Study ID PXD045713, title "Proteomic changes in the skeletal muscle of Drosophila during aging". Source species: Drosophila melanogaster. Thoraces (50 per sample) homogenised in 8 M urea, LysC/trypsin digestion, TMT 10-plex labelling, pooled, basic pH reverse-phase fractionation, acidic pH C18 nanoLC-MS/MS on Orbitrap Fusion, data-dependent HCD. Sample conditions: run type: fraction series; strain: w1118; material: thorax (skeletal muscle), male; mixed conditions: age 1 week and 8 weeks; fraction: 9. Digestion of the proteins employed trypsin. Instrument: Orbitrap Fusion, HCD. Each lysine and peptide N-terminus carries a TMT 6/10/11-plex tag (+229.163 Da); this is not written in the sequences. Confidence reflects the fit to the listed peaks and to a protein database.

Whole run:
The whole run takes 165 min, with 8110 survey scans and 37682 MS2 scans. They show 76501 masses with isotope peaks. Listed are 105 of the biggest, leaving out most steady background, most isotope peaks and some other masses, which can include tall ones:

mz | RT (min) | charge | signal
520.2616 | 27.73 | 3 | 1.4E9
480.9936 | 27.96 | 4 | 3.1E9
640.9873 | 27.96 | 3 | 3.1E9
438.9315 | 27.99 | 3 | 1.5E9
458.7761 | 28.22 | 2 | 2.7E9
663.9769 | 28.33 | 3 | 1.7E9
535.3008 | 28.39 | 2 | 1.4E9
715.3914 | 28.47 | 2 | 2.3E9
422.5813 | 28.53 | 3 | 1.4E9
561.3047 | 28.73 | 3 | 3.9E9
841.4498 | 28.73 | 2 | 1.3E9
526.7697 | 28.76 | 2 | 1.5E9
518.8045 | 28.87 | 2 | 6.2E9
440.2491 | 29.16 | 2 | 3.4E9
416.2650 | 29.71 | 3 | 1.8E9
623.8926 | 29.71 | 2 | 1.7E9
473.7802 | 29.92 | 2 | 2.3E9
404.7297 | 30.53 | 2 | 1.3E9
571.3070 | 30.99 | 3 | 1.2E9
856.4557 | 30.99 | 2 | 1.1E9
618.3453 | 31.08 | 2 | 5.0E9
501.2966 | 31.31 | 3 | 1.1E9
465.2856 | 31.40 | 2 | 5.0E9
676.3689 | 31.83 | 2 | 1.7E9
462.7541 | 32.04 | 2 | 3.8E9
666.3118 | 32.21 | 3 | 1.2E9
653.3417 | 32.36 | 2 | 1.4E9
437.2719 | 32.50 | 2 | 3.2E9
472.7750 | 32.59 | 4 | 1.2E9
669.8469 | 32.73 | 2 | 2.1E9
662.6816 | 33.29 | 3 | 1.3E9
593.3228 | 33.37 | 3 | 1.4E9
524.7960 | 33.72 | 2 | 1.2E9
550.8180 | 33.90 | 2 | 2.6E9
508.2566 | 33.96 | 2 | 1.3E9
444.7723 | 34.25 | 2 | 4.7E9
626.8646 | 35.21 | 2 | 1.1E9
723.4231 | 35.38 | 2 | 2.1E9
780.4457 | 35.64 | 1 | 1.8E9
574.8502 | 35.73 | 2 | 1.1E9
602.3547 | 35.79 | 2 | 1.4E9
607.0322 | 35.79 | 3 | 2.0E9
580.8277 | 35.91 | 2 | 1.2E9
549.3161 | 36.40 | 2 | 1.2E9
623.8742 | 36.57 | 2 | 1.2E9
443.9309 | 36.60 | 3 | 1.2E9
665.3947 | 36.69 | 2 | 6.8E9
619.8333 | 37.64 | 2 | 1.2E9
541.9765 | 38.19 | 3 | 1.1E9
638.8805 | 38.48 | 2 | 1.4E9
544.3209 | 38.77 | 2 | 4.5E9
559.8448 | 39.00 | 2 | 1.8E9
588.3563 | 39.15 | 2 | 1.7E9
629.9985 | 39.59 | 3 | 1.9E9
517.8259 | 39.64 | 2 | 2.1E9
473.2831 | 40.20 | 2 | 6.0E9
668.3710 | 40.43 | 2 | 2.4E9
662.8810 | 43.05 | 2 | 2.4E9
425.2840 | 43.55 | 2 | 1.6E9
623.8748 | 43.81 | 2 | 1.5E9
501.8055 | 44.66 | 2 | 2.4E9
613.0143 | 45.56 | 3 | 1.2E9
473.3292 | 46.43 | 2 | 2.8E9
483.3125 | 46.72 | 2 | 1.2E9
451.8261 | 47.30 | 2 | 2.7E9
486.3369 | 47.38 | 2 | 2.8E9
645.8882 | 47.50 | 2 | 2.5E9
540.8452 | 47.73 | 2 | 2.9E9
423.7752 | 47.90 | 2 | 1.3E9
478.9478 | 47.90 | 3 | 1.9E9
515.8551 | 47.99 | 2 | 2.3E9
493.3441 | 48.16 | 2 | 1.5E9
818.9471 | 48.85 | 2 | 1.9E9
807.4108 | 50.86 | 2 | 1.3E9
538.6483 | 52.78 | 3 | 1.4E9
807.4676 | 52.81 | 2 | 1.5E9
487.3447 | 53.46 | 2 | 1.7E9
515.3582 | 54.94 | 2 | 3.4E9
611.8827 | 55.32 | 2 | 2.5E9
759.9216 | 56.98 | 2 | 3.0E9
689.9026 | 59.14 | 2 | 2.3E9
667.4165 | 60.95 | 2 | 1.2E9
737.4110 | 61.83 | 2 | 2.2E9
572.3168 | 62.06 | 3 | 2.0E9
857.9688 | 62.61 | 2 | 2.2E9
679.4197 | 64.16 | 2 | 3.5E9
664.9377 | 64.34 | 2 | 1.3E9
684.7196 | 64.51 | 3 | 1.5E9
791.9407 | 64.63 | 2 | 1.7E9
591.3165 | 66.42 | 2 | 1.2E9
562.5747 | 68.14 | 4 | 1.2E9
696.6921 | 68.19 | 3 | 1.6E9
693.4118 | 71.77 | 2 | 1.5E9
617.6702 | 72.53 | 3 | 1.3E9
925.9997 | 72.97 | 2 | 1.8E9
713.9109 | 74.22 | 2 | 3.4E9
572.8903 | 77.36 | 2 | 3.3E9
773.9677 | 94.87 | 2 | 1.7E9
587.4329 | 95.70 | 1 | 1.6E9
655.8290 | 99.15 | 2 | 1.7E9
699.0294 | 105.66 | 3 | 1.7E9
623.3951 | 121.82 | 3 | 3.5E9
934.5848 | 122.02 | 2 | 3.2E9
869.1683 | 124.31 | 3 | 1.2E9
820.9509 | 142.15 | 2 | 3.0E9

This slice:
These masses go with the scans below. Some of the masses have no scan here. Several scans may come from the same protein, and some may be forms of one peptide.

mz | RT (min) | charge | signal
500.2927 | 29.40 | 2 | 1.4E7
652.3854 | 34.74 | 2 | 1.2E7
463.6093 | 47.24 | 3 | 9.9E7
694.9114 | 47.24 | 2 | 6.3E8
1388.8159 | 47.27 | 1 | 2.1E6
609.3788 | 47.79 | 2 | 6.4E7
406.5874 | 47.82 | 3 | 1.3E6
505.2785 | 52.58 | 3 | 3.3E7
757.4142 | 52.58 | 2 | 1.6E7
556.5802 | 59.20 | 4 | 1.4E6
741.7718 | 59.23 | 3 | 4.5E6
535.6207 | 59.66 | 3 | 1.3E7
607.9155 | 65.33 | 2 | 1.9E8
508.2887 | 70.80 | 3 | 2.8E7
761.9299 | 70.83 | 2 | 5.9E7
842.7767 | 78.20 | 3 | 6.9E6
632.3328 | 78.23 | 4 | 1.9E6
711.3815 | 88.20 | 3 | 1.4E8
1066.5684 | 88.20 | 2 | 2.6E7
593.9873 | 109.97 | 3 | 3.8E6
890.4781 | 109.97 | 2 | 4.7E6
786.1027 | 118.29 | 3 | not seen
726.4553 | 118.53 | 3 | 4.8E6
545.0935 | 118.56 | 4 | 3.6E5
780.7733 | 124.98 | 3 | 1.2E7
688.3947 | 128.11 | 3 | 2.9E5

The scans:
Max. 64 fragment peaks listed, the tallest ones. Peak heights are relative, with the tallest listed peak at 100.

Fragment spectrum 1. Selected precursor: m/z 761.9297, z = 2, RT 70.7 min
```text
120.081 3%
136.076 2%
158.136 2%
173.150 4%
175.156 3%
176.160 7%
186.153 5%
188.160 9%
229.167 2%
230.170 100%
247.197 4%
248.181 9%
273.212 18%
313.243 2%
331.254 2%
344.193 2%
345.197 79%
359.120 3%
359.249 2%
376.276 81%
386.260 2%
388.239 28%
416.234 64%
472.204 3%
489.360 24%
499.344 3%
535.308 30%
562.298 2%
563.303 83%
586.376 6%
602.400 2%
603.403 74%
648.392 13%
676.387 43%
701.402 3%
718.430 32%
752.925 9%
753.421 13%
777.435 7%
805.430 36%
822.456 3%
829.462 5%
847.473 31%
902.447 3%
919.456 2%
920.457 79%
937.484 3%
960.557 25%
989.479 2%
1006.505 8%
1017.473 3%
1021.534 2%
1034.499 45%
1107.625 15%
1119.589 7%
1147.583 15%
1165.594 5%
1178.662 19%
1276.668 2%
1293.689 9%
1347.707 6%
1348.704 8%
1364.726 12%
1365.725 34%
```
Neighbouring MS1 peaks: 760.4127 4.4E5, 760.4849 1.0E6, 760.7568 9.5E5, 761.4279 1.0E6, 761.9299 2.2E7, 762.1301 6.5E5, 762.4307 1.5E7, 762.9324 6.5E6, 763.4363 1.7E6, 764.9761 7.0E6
Peptide: DAFLEDNIK
Posterior probability: 99%
Could also be: none
Assigned peaks: cleaved tag = 230.170, b3 = 563.303, y1 = 376.276, b1 = 345.197, b6 = 920.457, y3 = 603.403, b2 = 416.234, b7 = 1034.499, b4 = 676.387, b5 = 805.430, y4 = 718.430, y5 = 847.473, a3 = 535.308, a2 = 388.239, y6 = 960.557, y2 = 489.360, y8 = 1178.662, y7 = 1107.625, b8 = 1147.583, a4 = 648.392, parent-NH3 2+ = 753.421, parent-H2O 2+ = 752.925, a7 = 1006.505, a5 = 777.435, a8 = 1119.589, y3-NH3 = 586.376, y5-H2O = 829.462, LEDN internal = 472.204, y4-NH3 = 701.402, b7-NH3 = 1017.473, b6-H2O = 902.447, imm. F = 120.081, EDN internal = 359.120, y1-NH3 = 359.249

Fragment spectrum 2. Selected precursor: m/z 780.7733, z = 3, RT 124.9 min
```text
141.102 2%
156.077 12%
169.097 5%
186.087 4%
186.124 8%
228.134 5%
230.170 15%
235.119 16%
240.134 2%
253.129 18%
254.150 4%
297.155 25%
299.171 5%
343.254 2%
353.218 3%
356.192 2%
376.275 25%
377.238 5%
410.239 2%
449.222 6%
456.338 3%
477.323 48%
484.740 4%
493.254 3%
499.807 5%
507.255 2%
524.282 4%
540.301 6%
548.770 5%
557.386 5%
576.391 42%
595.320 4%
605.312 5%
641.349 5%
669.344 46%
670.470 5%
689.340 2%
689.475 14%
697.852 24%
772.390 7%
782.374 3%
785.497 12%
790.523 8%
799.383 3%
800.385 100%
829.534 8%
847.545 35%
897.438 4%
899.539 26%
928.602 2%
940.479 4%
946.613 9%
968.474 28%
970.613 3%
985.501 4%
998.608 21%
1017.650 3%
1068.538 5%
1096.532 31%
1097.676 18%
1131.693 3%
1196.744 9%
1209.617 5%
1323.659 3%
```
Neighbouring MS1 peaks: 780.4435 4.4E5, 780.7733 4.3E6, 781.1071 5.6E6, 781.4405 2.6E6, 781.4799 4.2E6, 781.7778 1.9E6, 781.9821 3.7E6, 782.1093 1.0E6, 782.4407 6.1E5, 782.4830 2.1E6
Peptide: FYEMPAQLNAVGTLVTK
Posterior probability: 99%
Could also be: none
Assigned peaks: b4 = 800.385, y2 = 477.323, b3 = 669.344, y3 = 576.391, y6 = 847.545, b7 = 1096.532, b6 = 968.474, y1 = 376.275, PAQ internal = 297.155, cleaved tag = 230.170, y4 = 689.475, y7 = 946.613, y5 = 790.523, y6-H2O = 829.534, a4 = 772.390, b2 = 540.301, b1 = 377.238, a7 = 1068.538, PA internal = 169.097, LN internal = 228.134, b8 = 1209.617, LNA internal = 299.171, a3 = 641.349, b5 = 897.438, PAQLNA internal = 595.320, PAQLN internal = 524.282, a6 = 940.479, NA internal = 186.087, b9 = 1323.659, y8 = 1017.650, b4-H2O = 782.374, y9 = 1131.693, y7-H2O = 928.602, PA-CO internal = 141.102, QLN internal = 356.192, PAQL internal = 410.239

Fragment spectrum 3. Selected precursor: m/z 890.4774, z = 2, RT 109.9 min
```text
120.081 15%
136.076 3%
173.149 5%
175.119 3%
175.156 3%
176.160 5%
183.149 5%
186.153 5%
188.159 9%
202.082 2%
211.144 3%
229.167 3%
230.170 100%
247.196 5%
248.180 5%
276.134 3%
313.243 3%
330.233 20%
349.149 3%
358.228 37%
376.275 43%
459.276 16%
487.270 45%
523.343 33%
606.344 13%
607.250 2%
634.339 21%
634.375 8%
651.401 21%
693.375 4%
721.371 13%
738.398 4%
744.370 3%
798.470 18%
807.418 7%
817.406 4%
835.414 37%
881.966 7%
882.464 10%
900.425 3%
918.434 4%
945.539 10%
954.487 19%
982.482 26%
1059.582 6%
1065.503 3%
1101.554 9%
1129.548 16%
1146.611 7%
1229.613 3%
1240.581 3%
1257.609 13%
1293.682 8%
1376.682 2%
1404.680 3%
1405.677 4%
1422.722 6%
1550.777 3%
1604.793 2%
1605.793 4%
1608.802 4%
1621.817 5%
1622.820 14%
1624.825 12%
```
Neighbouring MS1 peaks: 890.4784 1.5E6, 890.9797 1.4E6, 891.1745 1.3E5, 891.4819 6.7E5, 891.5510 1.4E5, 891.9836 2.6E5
Peptide: QEFSNFFQFK
Posterior probability: 99%
Could also be: none
Assigned peaks: cleaved tag = 230.170, b2 = 487.270, y1 = 376.275, b1 = 358.228, b5 = 835.414, y2 = 523.343, b6 = 982.482, y3 = 651.401, b3 = 634.339, a1 = 330.233, a6 = 954.487, y4 = 798.470, b7 = 1129.548, a2 = 459.276, imm. F = 120.081, b8 = 1257.609, a3 = 606.344, b4 = 721.371, y5 = 945.539, parent-NH3 2+ M+1 = 882.464, a7 = 1101.554, y3-NH3 = 634.375, y8 = 1293.682, y7 = 1146.611, a5 = 807.418, parent-NH3 2+ = 881.966, y6 = 1059.582, y9 = 1422.722, a4 = 693.375, b9 M+1 = 1405.677, b5-H2O = 817.406, a8 = 1229.613, b9 = 1404.680, FQ internal = 276.134, FSN internal = 349.149, b8-NH3 = 1240.581, SN internal = 202.082, a9 = 1376.682

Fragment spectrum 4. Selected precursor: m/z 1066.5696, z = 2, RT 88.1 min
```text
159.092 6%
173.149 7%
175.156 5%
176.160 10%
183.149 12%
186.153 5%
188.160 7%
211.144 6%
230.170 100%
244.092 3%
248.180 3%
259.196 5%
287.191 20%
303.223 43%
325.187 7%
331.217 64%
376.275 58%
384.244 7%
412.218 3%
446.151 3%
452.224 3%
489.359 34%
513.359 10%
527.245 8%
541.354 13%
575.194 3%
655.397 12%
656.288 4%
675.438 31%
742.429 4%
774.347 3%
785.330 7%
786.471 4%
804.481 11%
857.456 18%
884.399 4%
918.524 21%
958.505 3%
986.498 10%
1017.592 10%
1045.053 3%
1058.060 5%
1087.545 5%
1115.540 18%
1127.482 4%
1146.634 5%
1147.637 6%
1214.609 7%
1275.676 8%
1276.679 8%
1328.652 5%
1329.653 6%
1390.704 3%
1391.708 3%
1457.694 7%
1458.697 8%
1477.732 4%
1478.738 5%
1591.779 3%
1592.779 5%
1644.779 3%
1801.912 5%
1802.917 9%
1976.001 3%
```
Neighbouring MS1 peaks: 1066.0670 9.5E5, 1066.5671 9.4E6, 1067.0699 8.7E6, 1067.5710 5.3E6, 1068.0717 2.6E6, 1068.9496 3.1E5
Peptide: TPINSDEEVNEWLK
Posterior probability: 99%
Could also be: none
Assigned peaks: cleaved tag = 230.170, b1 = 331.217, y1 = 376.275, a1 = 303.223, y2 = 489.359, y3 = 675.438, y5 = 918.524, b6 = 857.456, b8 = 1115.540, b3 = 541.354, b4 = 655.397, PI-CO internal = 183.149, y4 = 804.481, y6 = 1017.592, a3 = 513.359, b7 = 986.498, y13 M+1 = 1802.917, b11 M+1 = 1458.697, y8 M+1 = 1276.679, PINSD internal = 527.245, y8 = 1275.676, b11 = 1457.694, PIN internal = 325.187, b9 = 1214.609, imm. W = 159.092, PI internal = 211.144, b10 M+1 = 1329.653, y7 M+1 = 1147.637, y11 M+1 = 1592.779, y7 = 1146.634, b10 = 1328.652, y10 M+1 = 1478.738, parent-NH3 2+ = 1058.060, a8 = 1087.545, y13 = 1801.912, b5 = 742.429, y4-H2O = 786.471, y10 = 1477.732, PINSDE internal = 656.288, NE internal = 244.092, y11 = 1591.779, PINS internal = 412.218, y9 M+1 = 1391.708, NSDE internal = 446.151, y9 = 1390.704, a7 = 958.505

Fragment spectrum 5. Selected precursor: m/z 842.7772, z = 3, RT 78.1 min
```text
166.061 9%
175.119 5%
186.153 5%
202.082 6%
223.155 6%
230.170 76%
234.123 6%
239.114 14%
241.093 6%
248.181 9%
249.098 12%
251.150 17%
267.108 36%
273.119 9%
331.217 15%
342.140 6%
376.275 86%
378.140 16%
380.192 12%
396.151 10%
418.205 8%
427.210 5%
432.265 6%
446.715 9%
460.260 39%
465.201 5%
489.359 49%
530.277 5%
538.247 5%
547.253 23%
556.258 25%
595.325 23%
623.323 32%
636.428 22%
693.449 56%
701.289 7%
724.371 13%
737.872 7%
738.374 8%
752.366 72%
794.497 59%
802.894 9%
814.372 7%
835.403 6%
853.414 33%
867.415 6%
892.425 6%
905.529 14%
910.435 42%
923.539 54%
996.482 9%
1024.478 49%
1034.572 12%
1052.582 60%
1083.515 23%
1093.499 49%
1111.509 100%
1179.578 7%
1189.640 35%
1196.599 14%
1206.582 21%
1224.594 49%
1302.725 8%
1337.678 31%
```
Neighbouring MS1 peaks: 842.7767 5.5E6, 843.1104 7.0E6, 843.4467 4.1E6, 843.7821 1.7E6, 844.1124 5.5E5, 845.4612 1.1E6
Peptide: TEYETGNSIIHEETGFLK
Posterior probability: 99%
Could also be: none
Assigned peaks: b8 = 1111.509, y1 = 376.275, cleaved tag = 230.170, b4 = 752.366, y7 = 1052.582, y5 = 794.497, y4 = 693.449, y6 = 923.539, y2 = 489.359, b7 = 1024.478, b8-H2O = 1093.499, b9 = 1224.594, b6 = 910.435, b2 = 460.260, HE internal = 267.108, y8 = 1189.640, b5 = 853.414, b3 = 623.323, b10 = 1337.678, a8 = 1083.515, y8 2+ = 595.325, y3 = 636.428, b9-H2O = 1206.582, IH internal = 251.150, HEE-H2O internal = 378.140, b1 = 331.217, y6-H2O = 905.529, HE-CO internal = 239.114, a9 = 1196.599, a4 = 724.371, HE-H2O internal = 249.098, IHE internal = 380.192, y7-H2O = 1034.572, HEE internal = 396.151, a7 = 996.482, TGN internal = 273.119, y9 = 1302.725, b11 2+ M+1 = 738.374, b11 2+ = 737.872, IH-CO internal = 223.155, NS internal = 202.082, b5-H2O = 835.403, a2 = 432.265, b6-H2O = 892.425

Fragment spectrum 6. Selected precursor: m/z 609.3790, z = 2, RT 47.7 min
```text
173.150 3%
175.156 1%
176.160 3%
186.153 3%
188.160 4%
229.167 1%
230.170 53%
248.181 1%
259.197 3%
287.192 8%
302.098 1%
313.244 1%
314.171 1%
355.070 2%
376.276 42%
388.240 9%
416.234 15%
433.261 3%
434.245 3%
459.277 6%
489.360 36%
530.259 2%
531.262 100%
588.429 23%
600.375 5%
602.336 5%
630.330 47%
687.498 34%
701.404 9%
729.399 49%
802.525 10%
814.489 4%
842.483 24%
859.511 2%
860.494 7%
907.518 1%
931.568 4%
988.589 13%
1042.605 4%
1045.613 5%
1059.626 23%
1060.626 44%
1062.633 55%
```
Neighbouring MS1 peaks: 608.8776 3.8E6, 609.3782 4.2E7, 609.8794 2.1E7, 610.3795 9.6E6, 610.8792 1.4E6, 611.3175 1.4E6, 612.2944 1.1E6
Peptide: GEDVVLK
Posterior probability: 99%
Could also be: none
Assigned peaks: b3 = 531.262, cleaved tag = 230.170, b5 = 729.399, b4 = 630.330, y1 = 376.276, y2 = 489.360, y4 = 687.498, b6 = 842.483, y3 = 588.429, b2 = 416.234, y5 = 802.525, a5 = 701.404, a2 = 388.240, b1 = 287.192, parent-H2O 2+ = 600.375, a4 = 602.336, a6 = 814.489, y6 = 931.568, a1 = 259.197, DVV internal = 314.171

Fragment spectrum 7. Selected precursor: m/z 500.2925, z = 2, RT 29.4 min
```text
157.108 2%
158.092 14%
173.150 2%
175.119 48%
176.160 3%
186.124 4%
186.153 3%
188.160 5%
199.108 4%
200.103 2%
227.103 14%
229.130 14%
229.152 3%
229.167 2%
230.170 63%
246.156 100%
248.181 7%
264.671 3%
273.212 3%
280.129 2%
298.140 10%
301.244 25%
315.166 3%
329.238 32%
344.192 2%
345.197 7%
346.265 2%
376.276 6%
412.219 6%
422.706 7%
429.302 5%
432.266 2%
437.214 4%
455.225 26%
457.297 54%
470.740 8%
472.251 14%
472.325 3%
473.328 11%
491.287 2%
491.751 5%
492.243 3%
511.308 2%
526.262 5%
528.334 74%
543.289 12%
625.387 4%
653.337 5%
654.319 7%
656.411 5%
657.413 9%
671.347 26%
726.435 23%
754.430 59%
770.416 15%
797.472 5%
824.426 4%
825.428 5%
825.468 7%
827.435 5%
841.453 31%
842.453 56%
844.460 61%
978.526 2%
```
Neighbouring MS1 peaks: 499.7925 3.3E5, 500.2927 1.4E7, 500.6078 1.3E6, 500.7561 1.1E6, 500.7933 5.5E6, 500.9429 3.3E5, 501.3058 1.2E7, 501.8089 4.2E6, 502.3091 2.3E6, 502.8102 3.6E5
Peptide: no reliable match

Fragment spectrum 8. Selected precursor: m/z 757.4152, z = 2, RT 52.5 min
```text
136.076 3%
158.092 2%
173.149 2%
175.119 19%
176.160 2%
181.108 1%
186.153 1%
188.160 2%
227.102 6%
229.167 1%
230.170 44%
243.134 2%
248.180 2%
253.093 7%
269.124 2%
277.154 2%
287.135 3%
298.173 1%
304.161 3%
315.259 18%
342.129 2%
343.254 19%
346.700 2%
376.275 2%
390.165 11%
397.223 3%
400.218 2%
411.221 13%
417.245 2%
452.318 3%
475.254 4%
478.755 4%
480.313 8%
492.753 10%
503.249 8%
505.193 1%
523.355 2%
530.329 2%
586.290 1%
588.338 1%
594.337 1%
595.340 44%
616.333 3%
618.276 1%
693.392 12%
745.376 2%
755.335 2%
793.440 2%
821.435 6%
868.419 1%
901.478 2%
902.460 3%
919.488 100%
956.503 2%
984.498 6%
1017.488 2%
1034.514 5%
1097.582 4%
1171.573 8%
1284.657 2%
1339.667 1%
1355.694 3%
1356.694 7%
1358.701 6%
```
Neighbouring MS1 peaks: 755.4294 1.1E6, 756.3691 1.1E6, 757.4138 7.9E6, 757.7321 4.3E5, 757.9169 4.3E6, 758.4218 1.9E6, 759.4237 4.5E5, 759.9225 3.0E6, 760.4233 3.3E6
Peptide: IHDPEYLIER
Posterior probability: 99%
Could also be: none
Assigned peaks: y7 = 919.488, cleaved tag = 230.170, b3 = 595.340, b1 = 343.254, y1 = 175.119, a1 = 315.259, b5 2+ = 411.221, y5 = 693.392, PEY internal = 390.165, b6 2+ = 492.753, b2 = 480.313, y9 = 1171.573, PEYL internal = 503.249, HD internal = 253.093, b6 = 984.498, b5 = 821.435, PE internal = 227.102, y8 = 1034.514, b7 = 1097.582, y7-NH3 = 902.460, y2-NH3 = 287.135, a2 = 452.318, imm. Y = 136.076, PEYLI internal = 616.333, y2 = 304.161, a6 = 956.503, y4 = 530.329, y1-NH3 = 158.092, y3-NH3 = 400.218, y3 = 417.245, a5 = 793.440, YL internal = 277.154, y7-H2O = 901.478, PEYLIE internal = 745.376, y8-NH3 = 1017.488, IE internal = 243.134, DPE internal = 342.129, DPEY internal = 505.193, y9 2+ = 586.290

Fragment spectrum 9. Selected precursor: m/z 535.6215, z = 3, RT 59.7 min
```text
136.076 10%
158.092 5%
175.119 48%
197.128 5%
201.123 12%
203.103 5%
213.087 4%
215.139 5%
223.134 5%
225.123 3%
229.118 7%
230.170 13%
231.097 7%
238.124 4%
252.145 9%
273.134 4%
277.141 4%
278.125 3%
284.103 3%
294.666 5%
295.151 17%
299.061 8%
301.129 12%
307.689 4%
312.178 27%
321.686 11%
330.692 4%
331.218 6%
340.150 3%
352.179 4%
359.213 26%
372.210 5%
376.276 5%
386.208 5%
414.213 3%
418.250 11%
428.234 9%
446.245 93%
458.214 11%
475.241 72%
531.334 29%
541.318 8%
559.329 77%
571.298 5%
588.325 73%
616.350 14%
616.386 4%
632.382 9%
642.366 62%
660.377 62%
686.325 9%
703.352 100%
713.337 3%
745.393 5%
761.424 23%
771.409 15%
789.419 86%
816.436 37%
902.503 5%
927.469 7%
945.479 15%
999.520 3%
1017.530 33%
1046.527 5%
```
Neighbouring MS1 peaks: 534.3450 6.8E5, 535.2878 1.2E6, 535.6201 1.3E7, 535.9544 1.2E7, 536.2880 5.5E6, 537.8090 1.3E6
Peptide: ESLTELDIYHR
Posterior probability: 99%
Could also be: none
Assigned peaks: y5 = 703.352, b2 = 446.245, b5 = 789.419, b3 = 559.329, y4 = 588.325, y3 = 475.241, b4 = 660.377, b4-H2O = 642.366, y1 = 175.119, y6 = 816.436, b7 = 1017.530, a3 = 531.334, y2 = 312.178, b1 = 359.213, a5 = 761.424, y2-NH3 = 295.151, y7 = 945.479, b5-H2O = 771.409, cleaved tag = 230.170, YH internal = 301.129, SL internal = 201.123, a2 = 418.250, y3-NH3 = 458.214, imm. Y = 136.076, y5-NH3 = 686.325, a4 = 632.382, b2-H2O = 428.234, b3-H2O = 541.318, y7-H2O = 927.469, TE internal = 231.097, LD internal = 229.118, a1 = 331.218, y4-NH3 = 571.298, y1-NH3 = 158.092, y8 = 1046.527, LT-H2O internal = 197.128, TE-CO internal = 203.103, y4 2+ = 294.666, LT internal = 215.139, b6 = 902.503, YH-CO internal = 273.134, y3 2+ = 238.124, TE-H2O internal = 213.087, y5 2+ = 352.179, b7-H2O = 999.520, IYH internal = 414.213

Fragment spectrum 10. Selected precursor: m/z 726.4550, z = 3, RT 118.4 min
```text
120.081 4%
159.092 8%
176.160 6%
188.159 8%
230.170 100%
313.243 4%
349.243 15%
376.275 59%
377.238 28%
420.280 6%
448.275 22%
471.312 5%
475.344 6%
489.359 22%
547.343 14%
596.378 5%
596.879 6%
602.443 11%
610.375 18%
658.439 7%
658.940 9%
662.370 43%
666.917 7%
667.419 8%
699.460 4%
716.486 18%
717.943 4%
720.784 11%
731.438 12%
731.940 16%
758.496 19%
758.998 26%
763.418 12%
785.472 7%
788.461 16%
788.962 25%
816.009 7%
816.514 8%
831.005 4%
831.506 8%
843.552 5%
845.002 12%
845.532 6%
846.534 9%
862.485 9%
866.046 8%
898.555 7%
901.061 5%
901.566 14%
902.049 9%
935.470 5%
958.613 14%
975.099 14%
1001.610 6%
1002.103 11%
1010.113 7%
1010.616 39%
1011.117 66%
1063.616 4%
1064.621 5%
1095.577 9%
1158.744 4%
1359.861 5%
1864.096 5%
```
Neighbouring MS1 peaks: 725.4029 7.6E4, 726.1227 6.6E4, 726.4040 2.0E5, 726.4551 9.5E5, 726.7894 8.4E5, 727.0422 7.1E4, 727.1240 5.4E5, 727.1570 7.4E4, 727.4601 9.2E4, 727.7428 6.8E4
Peptide: FAVDTVKLENLIK
Posterior probability: 99%
Could also be: none
Assigned peaks: cleaved tag = 230.170, y1 = 376.275, b4 = 662.370, b1 = 377.238, y9 2+ M+1 = 758.998, b10 2+ M+1 = 788.962, b2 = 448.275, y2 = 489.359, y9 2+ = 758.496, y4 = 716.486, b7 2+ = 610.375, b10 2+ = 788.461, b9 2+ M+1 = 731.940, a1 = 349.243, y6 = 958.613, b3 = 547.343, b5 = 763.418, b11 2+ = 845.002, b9 2+ = 731.438, y3 = 602.443, parent-NH3 3+ = 720.784, b6 = 862.485, y7 2+ M+1 = 658.940, y10 2+ M+1 = 816.514, b8 2+ M+1 = 667.419, y10 2+ = 816.009, b8 2+ = 666.917, y7 2+ = 658.439, y5 = 845.532, a2 = 420.280, y12 2+ = 901.061, imm. F = 120.081, y4-NH3 = 699.460

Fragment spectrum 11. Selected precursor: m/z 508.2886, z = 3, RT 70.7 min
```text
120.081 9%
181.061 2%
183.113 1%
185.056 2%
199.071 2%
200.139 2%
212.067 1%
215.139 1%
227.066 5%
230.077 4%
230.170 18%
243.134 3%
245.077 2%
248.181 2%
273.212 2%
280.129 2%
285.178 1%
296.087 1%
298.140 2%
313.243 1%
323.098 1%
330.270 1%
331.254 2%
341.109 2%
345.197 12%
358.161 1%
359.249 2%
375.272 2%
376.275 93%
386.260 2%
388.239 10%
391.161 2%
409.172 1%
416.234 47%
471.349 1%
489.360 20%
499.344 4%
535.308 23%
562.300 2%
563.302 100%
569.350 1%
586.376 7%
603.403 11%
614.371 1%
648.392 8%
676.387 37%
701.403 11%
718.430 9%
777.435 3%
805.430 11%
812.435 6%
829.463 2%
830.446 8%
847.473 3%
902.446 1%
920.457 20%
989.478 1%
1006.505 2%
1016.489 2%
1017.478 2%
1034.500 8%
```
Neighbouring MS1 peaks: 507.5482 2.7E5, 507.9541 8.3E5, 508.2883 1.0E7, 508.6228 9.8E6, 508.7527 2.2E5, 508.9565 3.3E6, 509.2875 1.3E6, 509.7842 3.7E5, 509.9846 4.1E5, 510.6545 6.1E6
Same neutral mass as scan 1, at another charge and at about the same time. Recurring here: that scan's b5, b6, b7, y1, y2, y3, y4 and y5.
Peptide: DAFLEDNIK
Posterior probability: 99%
Could also be: none
Assigned peaks: b3 = 563.302, y1 = 376.275, b2 = 416.234, b4 = 676.387, a3 = 535.308, y2 = 489.360, b6 = 920.457, cleaved tag = 230.170, b1 = 345.197, y4-NH3 = 701.403, y3 = 603.403, b5 = 805.430, a2 = 388.239, y4 = 718.430, imm. F = 120.081, a4 = 648.392, b7 = 1034.500, y5-NH3 = 830.446, y3-NH3 = 586.376, ED-H2O internal = 227.066, DN internal = 230.077, a5 = 777.435, y5 = 847.473, LE internal = 243.134, y1-NH3 = 359.249, a7 = 1006.505, b7-H2O = 1016.489, ED internal = 245.077, y5-H2O = 829.463, b7-NH3 = 1017.478, LE-CO internal = 215.139, b6-H2O = 902.446, y2-H2O = 471.349, LED internal = 358.161

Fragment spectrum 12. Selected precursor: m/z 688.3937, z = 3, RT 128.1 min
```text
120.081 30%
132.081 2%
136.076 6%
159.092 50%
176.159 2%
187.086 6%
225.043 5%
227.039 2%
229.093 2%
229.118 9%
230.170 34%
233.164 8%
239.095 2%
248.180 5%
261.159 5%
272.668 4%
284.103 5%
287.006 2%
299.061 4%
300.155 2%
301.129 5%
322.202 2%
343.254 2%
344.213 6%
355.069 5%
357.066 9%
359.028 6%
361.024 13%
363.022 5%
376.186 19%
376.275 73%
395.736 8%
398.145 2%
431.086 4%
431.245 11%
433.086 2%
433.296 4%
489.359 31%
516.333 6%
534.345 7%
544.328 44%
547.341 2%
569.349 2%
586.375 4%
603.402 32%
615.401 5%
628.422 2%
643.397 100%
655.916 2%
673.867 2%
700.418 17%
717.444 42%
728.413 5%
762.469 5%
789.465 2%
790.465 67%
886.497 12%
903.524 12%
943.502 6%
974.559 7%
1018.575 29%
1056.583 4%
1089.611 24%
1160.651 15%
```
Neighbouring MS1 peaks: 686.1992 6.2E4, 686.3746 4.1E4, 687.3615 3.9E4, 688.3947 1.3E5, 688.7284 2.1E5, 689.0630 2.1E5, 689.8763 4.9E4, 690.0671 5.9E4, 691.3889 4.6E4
Peptide: NSLVFIDAAWNNIK
Posterior probability: 99%
Could also be: none
Assigned peaks: b4 = 643.397, y1 = 376.275, b5 = 790.465, imm. W = 159.092, b3 = 544.328, y4 = 717.444, cleaved tag = 230.170, y3 = 603.402, y2 = 489.359, imm. F = 120.081, b7 = 1018.575, b8 = 1089.611, FID internal = 376.186, y4-NH3 = 700.418, b9 = 1160.651, y5 = 903.524, y5-NH3 = 886.497, b2 = 431.245, ID internal = 229.118, FI-CO internal = 233.164, y6 = 974.559, b1 = 344.213, a3 = 516.333, WN internal = 301.129, a4 = 615.401, a5 = 762.469, FI internal = 261.159, y3-NH3 = 586.375, NN internal = 229.093, IDA internal = 300.155

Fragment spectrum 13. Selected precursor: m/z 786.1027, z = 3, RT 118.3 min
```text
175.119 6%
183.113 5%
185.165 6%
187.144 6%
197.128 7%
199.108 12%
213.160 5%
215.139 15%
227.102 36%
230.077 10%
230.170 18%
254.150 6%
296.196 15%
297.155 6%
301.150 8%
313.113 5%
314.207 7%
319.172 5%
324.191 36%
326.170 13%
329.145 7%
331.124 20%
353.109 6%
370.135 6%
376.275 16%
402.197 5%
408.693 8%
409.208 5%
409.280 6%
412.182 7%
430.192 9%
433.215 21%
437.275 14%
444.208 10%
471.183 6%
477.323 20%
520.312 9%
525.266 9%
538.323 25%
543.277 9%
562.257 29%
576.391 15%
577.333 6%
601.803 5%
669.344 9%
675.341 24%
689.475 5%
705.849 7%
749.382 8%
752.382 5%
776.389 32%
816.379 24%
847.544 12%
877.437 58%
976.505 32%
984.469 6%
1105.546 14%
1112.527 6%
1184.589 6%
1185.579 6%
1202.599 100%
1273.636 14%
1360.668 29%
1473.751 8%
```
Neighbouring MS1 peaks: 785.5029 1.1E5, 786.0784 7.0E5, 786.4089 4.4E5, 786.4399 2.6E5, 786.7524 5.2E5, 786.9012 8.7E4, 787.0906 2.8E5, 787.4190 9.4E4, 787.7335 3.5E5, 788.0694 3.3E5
Relative to scan 2, this peptide measures about 15.99 Da heavier. Recurring here: that scan's b3, y1, y2, y3, y4 and y6. Moved by the same mass: that scan's b4 to 816.379, b6 to 984.469, b7 to 1112.527.
Peptide: FYEM(ox)PAQLNAVGTLVTK
Posterior probability: 90%
Could also be: none
Assigned peaks: b4 = 816.379, y2 = 477.323, cleaved tag = 230.170, y1 = 376.275, y3 = 576.391, y6 = 847.544, b3 = 669.344, b6 = 984.469, b7 = 1112.527, b4-CH4SO = 752.382, y4 = 689.475

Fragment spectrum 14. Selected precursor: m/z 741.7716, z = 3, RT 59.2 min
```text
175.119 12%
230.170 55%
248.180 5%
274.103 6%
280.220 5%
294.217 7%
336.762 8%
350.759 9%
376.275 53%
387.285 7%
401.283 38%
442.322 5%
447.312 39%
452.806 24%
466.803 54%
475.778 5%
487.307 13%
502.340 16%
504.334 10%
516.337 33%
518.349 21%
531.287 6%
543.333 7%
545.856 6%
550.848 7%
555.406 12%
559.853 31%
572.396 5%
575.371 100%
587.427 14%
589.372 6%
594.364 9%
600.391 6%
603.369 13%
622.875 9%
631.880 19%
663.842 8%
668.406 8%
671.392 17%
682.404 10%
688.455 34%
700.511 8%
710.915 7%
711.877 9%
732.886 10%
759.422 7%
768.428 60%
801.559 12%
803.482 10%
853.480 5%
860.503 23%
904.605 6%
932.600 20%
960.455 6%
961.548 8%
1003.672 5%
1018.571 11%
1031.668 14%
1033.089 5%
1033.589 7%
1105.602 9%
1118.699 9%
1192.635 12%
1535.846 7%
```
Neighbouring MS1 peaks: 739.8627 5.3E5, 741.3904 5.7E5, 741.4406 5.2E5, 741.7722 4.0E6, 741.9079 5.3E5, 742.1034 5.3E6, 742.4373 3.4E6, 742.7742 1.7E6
Peptide: KITMVSSGTGDIGAAK
Posterior probability: 99%
Could also be: none
Assigned peaks: y4 = 575.371, b11 2+ = 768.428, cleaved tag = 230.170, b4 2+ = 466.803, y1 = 376.275, y2 = 447.312, b3 2+ = 401.283, y5 = 688.455, b5 2+ = 516.337, b6 2+ = 559.853, y7 = 860.503, y3 = 518.349, b4 = 932.600, b8 2+ = 631.880, b1 = 587.427, b5 = 1031.668, b7 2+ = 603.369, y11 = 1192.635, b3 = 801.559, y9 = 1018.571, y6 = 803.482, b9 2+ = 682.404, b7-H2O 2+ = 594.364, b8-H2O 2+ = 622.875, y10 = 1105.602, b2 2+ = 350.759, b6 = 1118.699, y13 2+ = 711.877, b2 = 700.511, y8 = 961.548, b1 2+ = 294.217, b6-H2O 2+ = 550.848, b11 = 1535.846, b11-H2O 2+ = 759.422, b10 2+ = 710.915, a4 = 904.605, TGD internal = 274.103, a5 = 1003.672, b13 2+ = 853.480

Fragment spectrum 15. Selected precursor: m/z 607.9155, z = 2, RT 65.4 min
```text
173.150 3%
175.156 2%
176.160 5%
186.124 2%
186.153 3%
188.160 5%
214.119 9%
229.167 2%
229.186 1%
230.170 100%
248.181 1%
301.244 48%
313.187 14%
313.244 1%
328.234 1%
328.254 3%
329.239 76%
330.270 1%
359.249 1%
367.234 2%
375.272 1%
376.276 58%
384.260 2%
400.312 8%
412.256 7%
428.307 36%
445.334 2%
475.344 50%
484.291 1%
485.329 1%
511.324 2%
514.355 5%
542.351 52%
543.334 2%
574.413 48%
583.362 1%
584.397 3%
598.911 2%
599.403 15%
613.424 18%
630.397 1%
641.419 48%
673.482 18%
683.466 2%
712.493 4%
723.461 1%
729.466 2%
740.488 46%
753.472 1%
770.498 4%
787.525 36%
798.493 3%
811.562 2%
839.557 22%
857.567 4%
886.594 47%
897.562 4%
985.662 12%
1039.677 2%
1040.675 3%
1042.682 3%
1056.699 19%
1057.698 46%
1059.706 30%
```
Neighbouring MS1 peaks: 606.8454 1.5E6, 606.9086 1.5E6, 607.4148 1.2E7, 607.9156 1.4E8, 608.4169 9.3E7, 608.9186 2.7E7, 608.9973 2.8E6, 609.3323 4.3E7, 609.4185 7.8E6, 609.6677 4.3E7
Peptide: VVNVVVK
Posterior probability: 99%
Could also be: none
Assigned peaks: cleaved tag = 230.170, b1 = 329.239, y1 = 376.276, b3 = 542.351, y2 = 475.344, y3 = 574.413, b4 = 641.419, a1 = 301.244, y6 = 886.594, b5 = 740.488, y5 = 787.525, b2 = 428.307, b6 = 839.557, a4 = 613.424, y4 = 673.482, parent-NH3 2+ = 599.403, VNV internal = 313.187, VN internal = 214.119, a2 = 400.312, VNVV internal = 412.256, a3 = 514.355, a5 = 712.493, y5-NH3 = 770.498, parent-H2O 2+ = 598.911, VN-CO internal = 186.124, a6 = 811.562, b5-NH3 = 723.461, y1-NH3 = 359.249

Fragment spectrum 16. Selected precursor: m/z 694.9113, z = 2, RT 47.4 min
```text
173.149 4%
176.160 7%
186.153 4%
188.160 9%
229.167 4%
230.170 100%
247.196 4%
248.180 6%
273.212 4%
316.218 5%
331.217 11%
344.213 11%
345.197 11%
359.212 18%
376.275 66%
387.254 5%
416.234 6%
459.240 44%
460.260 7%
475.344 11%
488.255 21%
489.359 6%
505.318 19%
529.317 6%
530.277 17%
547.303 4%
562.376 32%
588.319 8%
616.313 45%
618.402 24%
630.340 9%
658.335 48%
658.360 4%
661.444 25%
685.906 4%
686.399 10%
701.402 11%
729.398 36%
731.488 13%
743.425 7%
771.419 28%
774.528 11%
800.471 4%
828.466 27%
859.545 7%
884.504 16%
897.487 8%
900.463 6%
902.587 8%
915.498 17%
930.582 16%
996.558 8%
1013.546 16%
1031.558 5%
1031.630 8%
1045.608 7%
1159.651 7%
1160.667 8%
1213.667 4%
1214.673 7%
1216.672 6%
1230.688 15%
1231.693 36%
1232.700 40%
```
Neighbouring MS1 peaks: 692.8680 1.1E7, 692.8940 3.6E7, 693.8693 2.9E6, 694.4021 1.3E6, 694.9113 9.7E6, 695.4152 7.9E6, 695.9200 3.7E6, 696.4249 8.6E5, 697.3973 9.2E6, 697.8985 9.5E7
Peptide: NDAQILEK
Posterior probability: 99%
Could also be: none
Assigned peaks: cleaved tag = 230.170, y1 = 376.275, b4 = 658.335, b2 = 459.240, b5 = 771.419, y3 = 618.402, y2 = 505.318, b3 = 530.277, b7 = 1013.546, b6 = 884.504, y6 = 930.582, y4 = 731.488, b1 = 344.213, parent-NH3 2+ = 686.399, a4 = 630.340, y5 = 859.545, a5 = 743.425, y7 = 1045.608, a1 = 316.218, parent-H2O 2+ = 685.906

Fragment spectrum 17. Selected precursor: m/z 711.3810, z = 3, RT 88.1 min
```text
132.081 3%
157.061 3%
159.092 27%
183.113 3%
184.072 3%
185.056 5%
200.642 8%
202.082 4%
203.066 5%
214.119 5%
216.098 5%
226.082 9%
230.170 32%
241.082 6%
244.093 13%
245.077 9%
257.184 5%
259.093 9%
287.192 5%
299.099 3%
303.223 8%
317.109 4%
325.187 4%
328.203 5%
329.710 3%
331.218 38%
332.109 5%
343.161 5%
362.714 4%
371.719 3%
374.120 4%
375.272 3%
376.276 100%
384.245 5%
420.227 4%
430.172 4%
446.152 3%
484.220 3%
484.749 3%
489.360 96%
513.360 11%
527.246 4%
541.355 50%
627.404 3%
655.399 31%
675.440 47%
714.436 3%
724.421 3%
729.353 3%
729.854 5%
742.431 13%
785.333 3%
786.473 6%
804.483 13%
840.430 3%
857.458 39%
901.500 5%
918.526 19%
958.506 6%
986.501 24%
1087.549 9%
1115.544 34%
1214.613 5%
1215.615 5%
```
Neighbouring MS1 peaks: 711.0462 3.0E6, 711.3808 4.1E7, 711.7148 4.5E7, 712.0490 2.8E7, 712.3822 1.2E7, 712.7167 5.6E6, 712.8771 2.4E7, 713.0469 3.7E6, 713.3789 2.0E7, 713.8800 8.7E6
Same neutral mass as scan 4, in a different charge state and at about the same time. Recurring here: that scan's b7, b8, b9, y1, y2, y3, y4 and y5.
Peptide: TPINSDEEVNEWLK
Posterior probability: 99%
Could also be: none
Assigned peaks: y1 = 376.276, y2 = 489.360, b3 = 541.355, y3 = 675.440, b6 = 857.458, b1 = 331.218, b8 = 1115.544, cleaved tag = 230.170, b4 = 655.399, imm. W = 159.092, b7 = 986.501, y5 = 918.526, y4 = 804.483, NE internal = 244.093, b5 = 742.431, a3 = 513.360, DE internal = 245.077, a8 = 1087.549, NE-H2O internal = 226.082, EE internal = 259.093, a1 = 303.223, EE-H2O internal = 241.082, y4-H2O = 786.473, a7 = 958.506, VN internal = 214.119, y5-NH3 = 901.500, SDE internal = 332.109, NE-CO internal = 216.098, SD-H2O internal = 185.056, SD internal = 203.066, EVN internal = 343.161, b9 M+1 = 1215.615, b9 = 1214.613, PINSD internal = 527.246, NEW internal = 430.172, NSD internal = 317.109, NS internal = 202.082, PIN internal = 325.187, DEE internal = 374.120, b6-NH3 = 840.430, NSD-H2O internal = 299.099, a4 = 627.404, a5 = 714.436, y3-NH3 2+ = 329.710, b5-H2O = 724.421, NS-H2O internal = 184.072, NSDE internal = 446.152

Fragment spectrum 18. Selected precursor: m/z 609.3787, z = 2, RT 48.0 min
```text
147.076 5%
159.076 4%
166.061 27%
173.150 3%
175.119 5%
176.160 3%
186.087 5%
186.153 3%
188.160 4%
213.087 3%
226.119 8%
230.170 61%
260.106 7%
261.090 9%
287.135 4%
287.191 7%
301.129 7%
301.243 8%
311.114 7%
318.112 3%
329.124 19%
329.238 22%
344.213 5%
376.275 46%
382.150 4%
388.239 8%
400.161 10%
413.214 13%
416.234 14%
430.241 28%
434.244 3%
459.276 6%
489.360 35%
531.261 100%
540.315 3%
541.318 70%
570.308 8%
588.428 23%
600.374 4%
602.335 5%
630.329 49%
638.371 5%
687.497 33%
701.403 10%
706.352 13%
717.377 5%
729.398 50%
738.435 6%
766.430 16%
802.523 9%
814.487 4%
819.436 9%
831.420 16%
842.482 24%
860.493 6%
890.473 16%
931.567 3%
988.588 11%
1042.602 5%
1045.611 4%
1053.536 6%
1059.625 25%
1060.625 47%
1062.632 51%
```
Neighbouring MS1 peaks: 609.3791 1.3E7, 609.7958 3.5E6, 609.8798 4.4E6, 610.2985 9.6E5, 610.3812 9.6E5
The same precursor as scan 6 and at about the same time. Recurring here: that scan's b5, b6, y1, y2, y3, y4, y5 and y6.
Peptide: GEDVVLK
Posterior probability: 99%
Could also be: none
Assigned peaks: b3 = 531.261, cleaved tag = 230.170, b5 = 729.398, b4 = 630.329, y1 = 376.275, y2 = 489.360, y4 = 687.497, b6 = 842.482, y3 = 588.428, b2 = 416.234, a5 = 701.403, y5 = 802.523, a2 = 388.239, b1 = 287.191, a4 = 602.335, parent-H2O 2+ = 600.374, a6 = 814.487, y6 = 931.567

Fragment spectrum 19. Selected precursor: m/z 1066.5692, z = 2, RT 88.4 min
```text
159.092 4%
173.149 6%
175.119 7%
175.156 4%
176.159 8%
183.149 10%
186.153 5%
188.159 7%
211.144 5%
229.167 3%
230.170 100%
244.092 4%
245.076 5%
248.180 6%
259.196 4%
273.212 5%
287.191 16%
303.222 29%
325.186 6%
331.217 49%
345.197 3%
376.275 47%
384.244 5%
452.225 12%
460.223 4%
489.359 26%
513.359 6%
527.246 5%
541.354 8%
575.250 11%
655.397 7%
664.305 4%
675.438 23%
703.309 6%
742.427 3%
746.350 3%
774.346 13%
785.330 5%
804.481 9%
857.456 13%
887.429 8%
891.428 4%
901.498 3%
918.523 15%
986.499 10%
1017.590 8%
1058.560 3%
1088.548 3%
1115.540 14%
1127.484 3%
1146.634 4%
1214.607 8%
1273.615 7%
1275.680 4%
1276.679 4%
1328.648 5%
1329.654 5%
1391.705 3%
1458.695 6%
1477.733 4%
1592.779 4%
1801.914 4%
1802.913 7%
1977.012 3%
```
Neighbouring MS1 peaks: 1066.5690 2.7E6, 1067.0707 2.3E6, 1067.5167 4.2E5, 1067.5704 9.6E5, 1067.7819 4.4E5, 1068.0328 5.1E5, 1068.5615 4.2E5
Same precursor as scan 4 and at about the same time. The peaks in common include that scan's y3, y4, y5, y6, y7, y8, y10 and y13.
Peptide: TPINSDEEVNEWLK
Posterior probability: 99%
Could also be: none
Assigned peaks: cleaved tag = 230.170, b1 = 331.217, y1 = 376.275, a1 = 303.222, y2 = 489.359, y3 = 675.438, y5 = 918.523, b8 = 1115.540, b6 = 857.456, PI-CO internal = 183.149, b7 = 986.499, y4 = 804.481, b9 = 1214.607, b3 = 541.354, y6 = 1017.590, b4 = 655.397, y13 M+1 = 1802.913, PIN internal = 325.186, a3 = 513.359, PI internal = 211.144, PINSD internal = 527.246, b10 M+1 = 1329.654, b10 = 1328.648, DE internal = 245.076, y8 M+1 = 1276.679, imm. W = 159.092, y8 = 1275.680, y13 = 1801.914, y7 = 1146.634, y10 = 1477.733, NE internal = 244.092, b5 = 742.427, y5-NH3 = 901.498

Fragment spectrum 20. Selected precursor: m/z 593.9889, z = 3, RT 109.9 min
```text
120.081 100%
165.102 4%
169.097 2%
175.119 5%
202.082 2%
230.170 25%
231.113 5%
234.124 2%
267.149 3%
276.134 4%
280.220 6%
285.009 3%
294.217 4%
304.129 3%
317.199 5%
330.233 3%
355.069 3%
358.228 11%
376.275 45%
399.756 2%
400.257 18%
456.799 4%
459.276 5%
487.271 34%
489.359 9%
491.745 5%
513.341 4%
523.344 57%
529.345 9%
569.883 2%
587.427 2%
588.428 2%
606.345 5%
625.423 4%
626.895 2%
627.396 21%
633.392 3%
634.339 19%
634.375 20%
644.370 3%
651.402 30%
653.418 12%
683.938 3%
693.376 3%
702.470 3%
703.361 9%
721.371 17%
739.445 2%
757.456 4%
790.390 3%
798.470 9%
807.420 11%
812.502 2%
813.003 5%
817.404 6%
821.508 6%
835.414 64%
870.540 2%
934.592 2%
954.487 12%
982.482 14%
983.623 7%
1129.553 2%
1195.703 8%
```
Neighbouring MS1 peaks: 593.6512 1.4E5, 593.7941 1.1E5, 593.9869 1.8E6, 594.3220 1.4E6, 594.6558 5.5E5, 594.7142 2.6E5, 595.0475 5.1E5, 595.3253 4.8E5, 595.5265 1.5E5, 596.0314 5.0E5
The same neutral mass as scan 3, in a different charge state and at about the same time. Shared peaks include that scan's b4, b5, b6, b7, y1, y2, y3 and y4.
Peptide: QEFSNFFQFK
Posterior probability: 99%
Could also be: none
Assigned peaks: imm. F = 120.081, b5 = 835.414, y2 = 523.344, y1 = 376.275, b2 = 487.271, y3 = 651.402, cleaved tag = 230.170, y3-NH3 = 634.375, b3 = 634.339, b4 = 721.371, b6 = 982.482, a6 = 954.487, b1 = 358.228, a5 = 807.420, b4-H2O = 703.361, y4 = 798.470, b5-H2O = 817.404, a2 = 459.276, a3 = 606.345, FQ internal = 276.134, y3-H2O = 633.392, a1 = 330.233, a4 = 693.376, SN internal = 202.082, b7 = 1129.553

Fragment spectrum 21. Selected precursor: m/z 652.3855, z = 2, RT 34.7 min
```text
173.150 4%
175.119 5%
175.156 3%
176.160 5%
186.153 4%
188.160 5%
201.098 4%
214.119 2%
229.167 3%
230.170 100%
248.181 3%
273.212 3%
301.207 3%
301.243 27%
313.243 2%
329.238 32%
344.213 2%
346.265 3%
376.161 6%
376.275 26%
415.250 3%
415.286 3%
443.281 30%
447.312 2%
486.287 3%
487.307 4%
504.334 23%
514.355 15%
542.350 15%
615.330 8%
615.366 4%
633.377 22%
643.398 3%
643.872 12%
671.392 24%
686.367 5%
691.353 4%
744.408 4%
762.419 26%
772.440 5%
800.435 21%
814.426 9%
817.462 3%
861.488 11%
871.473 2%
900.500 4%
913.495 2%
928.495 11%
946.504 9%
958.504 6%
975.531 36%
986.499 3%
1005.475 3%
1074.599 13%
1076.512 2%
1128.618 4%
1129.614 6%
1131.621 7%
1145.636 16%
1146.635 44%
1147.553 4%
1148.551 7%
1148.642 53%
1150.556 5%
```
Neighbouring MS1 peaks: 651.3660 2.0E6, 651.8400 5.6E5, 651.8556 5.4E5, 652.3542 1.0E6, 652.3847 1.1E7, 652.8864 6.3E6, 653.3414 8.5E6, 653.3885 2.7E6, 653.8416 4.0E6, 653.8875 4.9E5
Peptide: VNVEEQK
Posterior probability: 99%
Could also be: none
Assigned peaks: cleaved tag = 230.170, y6 = 975.531, b1 = 329.238, b2 = 443.281, a1 = 301.243, y1 = 376.275, y4 = 762.419, b4 = 671.392, y2 = 504.334, y3 = 633.377, b5 = 800.435, b3 = 542.350, a3 = 514.355, parent-NH3 2+ = 643.872, y5 = 861.488, b6 = 928.495, y6-NH3 = 958.504, a5 = 772.440, y2-NH3 = 487.307, y3-H2O = 615.366, y4-H2O = 744.408, a6 = 900.500, a2 = 415.286, a4 = 643.398, NV internal = 214.119

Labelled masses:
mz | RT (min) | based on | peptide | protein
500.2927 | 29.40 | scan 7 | unassigned | -
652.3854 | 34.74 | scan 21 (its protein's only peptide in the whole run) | VNVEEQK | RE68566p (Q8SYC4) (rests on one peptide)
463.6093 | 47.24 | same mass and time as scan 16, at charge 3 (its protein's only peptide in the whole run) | NDAQILEK | pigs (rests on one peptide)
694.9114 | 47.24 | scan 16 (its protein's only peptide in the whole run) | NDAQILEK | pigs (rests on one peptide)
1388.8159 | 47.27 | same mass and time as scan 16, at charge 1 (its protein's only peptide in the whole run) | NDAQILEK | pigs (rests on one peptide)
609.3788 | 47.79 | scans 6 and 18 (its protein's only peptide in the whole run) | GEDVVLK | babos (rests on one peptide)
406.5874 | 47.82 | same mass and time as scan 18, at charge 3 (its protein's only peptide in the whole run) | GEDVVLK | babos (rests on one peptide)
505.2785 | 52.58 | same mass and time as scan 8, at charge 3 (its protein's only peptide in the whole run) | IHDPEYLIER | AspRS (rests on one peptide)
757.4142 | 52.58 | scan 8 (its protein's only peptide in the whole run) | IHDPEYLIER | AspRS (rests on one peptide)
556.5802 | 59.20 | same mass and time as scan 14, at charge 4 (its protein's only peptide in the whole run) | KITMVSSGTGDIGAAK | Flo1 (rests on one peptide)
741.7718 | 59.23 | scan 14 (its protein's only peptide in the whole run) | KITMVSSGTGDIGAAK | Flo1 (rests on one peptide)
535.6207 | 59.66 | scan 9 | ESLTELDIYHR | Atg9
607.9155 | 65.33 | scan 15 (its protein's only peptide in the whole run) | VVNVVVK | LD35843p (Q7K1W5) (rests on one peptide)
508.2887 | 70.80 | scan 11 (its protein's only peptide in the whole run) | DAFLEDNIK | sgll (rests on one peptide)
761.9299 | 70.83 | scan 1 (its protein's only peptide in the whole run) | DAFLEDNIK | sgll (rests on one peptide)
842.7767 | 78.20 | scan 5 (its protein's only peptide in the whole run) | TEYETGNSIIHEETGFLK | Cpr49Ah (rests on one peptide)
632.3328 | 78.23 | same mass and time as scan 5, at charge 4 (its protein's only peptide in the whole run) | TEYETGNSIIHEETGFLK | Cpr49Ah (rests on one peptide)
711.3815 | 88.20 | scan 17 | TPINSDEEVNEWLK | GH07301p (Q9W0J9)
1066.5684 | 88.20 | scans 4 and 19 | TPINSDEEVNEWLK | GH07301p (Q9W0J9)
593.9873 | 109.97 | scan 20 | QEFSNFFQFK | Atg9
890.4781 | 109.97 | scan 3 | QEFSNFFQFK | Atg9
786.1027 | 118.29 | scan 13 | FYEM(ox)PAQLNAVGTLVTK | GH07301p (Q9W0J9)
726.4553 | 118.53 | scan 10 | FAVDTVKLENLIK | Taldo
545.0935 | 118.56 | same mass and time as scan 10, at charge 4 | FAVDTVKLENLIK | Taldo
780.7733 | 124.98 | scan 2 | FYEMPAQLNAVGTLVTK | GH07301p (Q9W0J9)
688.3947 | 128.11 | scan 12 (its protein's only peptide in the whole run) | NSLVFIDAAWNNIK | coil (rests on one peptide)

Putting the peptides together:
- Scans 2, 4, 13, 17 and 19: 2 peptides of GH07301p (CT9987, Q9W0J9). These scans cover residues 233-263 of its 322 residues.
- Scans 3, 9 and 20: 2 peptides of Autophagy-related protein 9 (Atg9, A0A0B4KF86). These scans cover residues 246-256 and 508-517 of its 852 residues.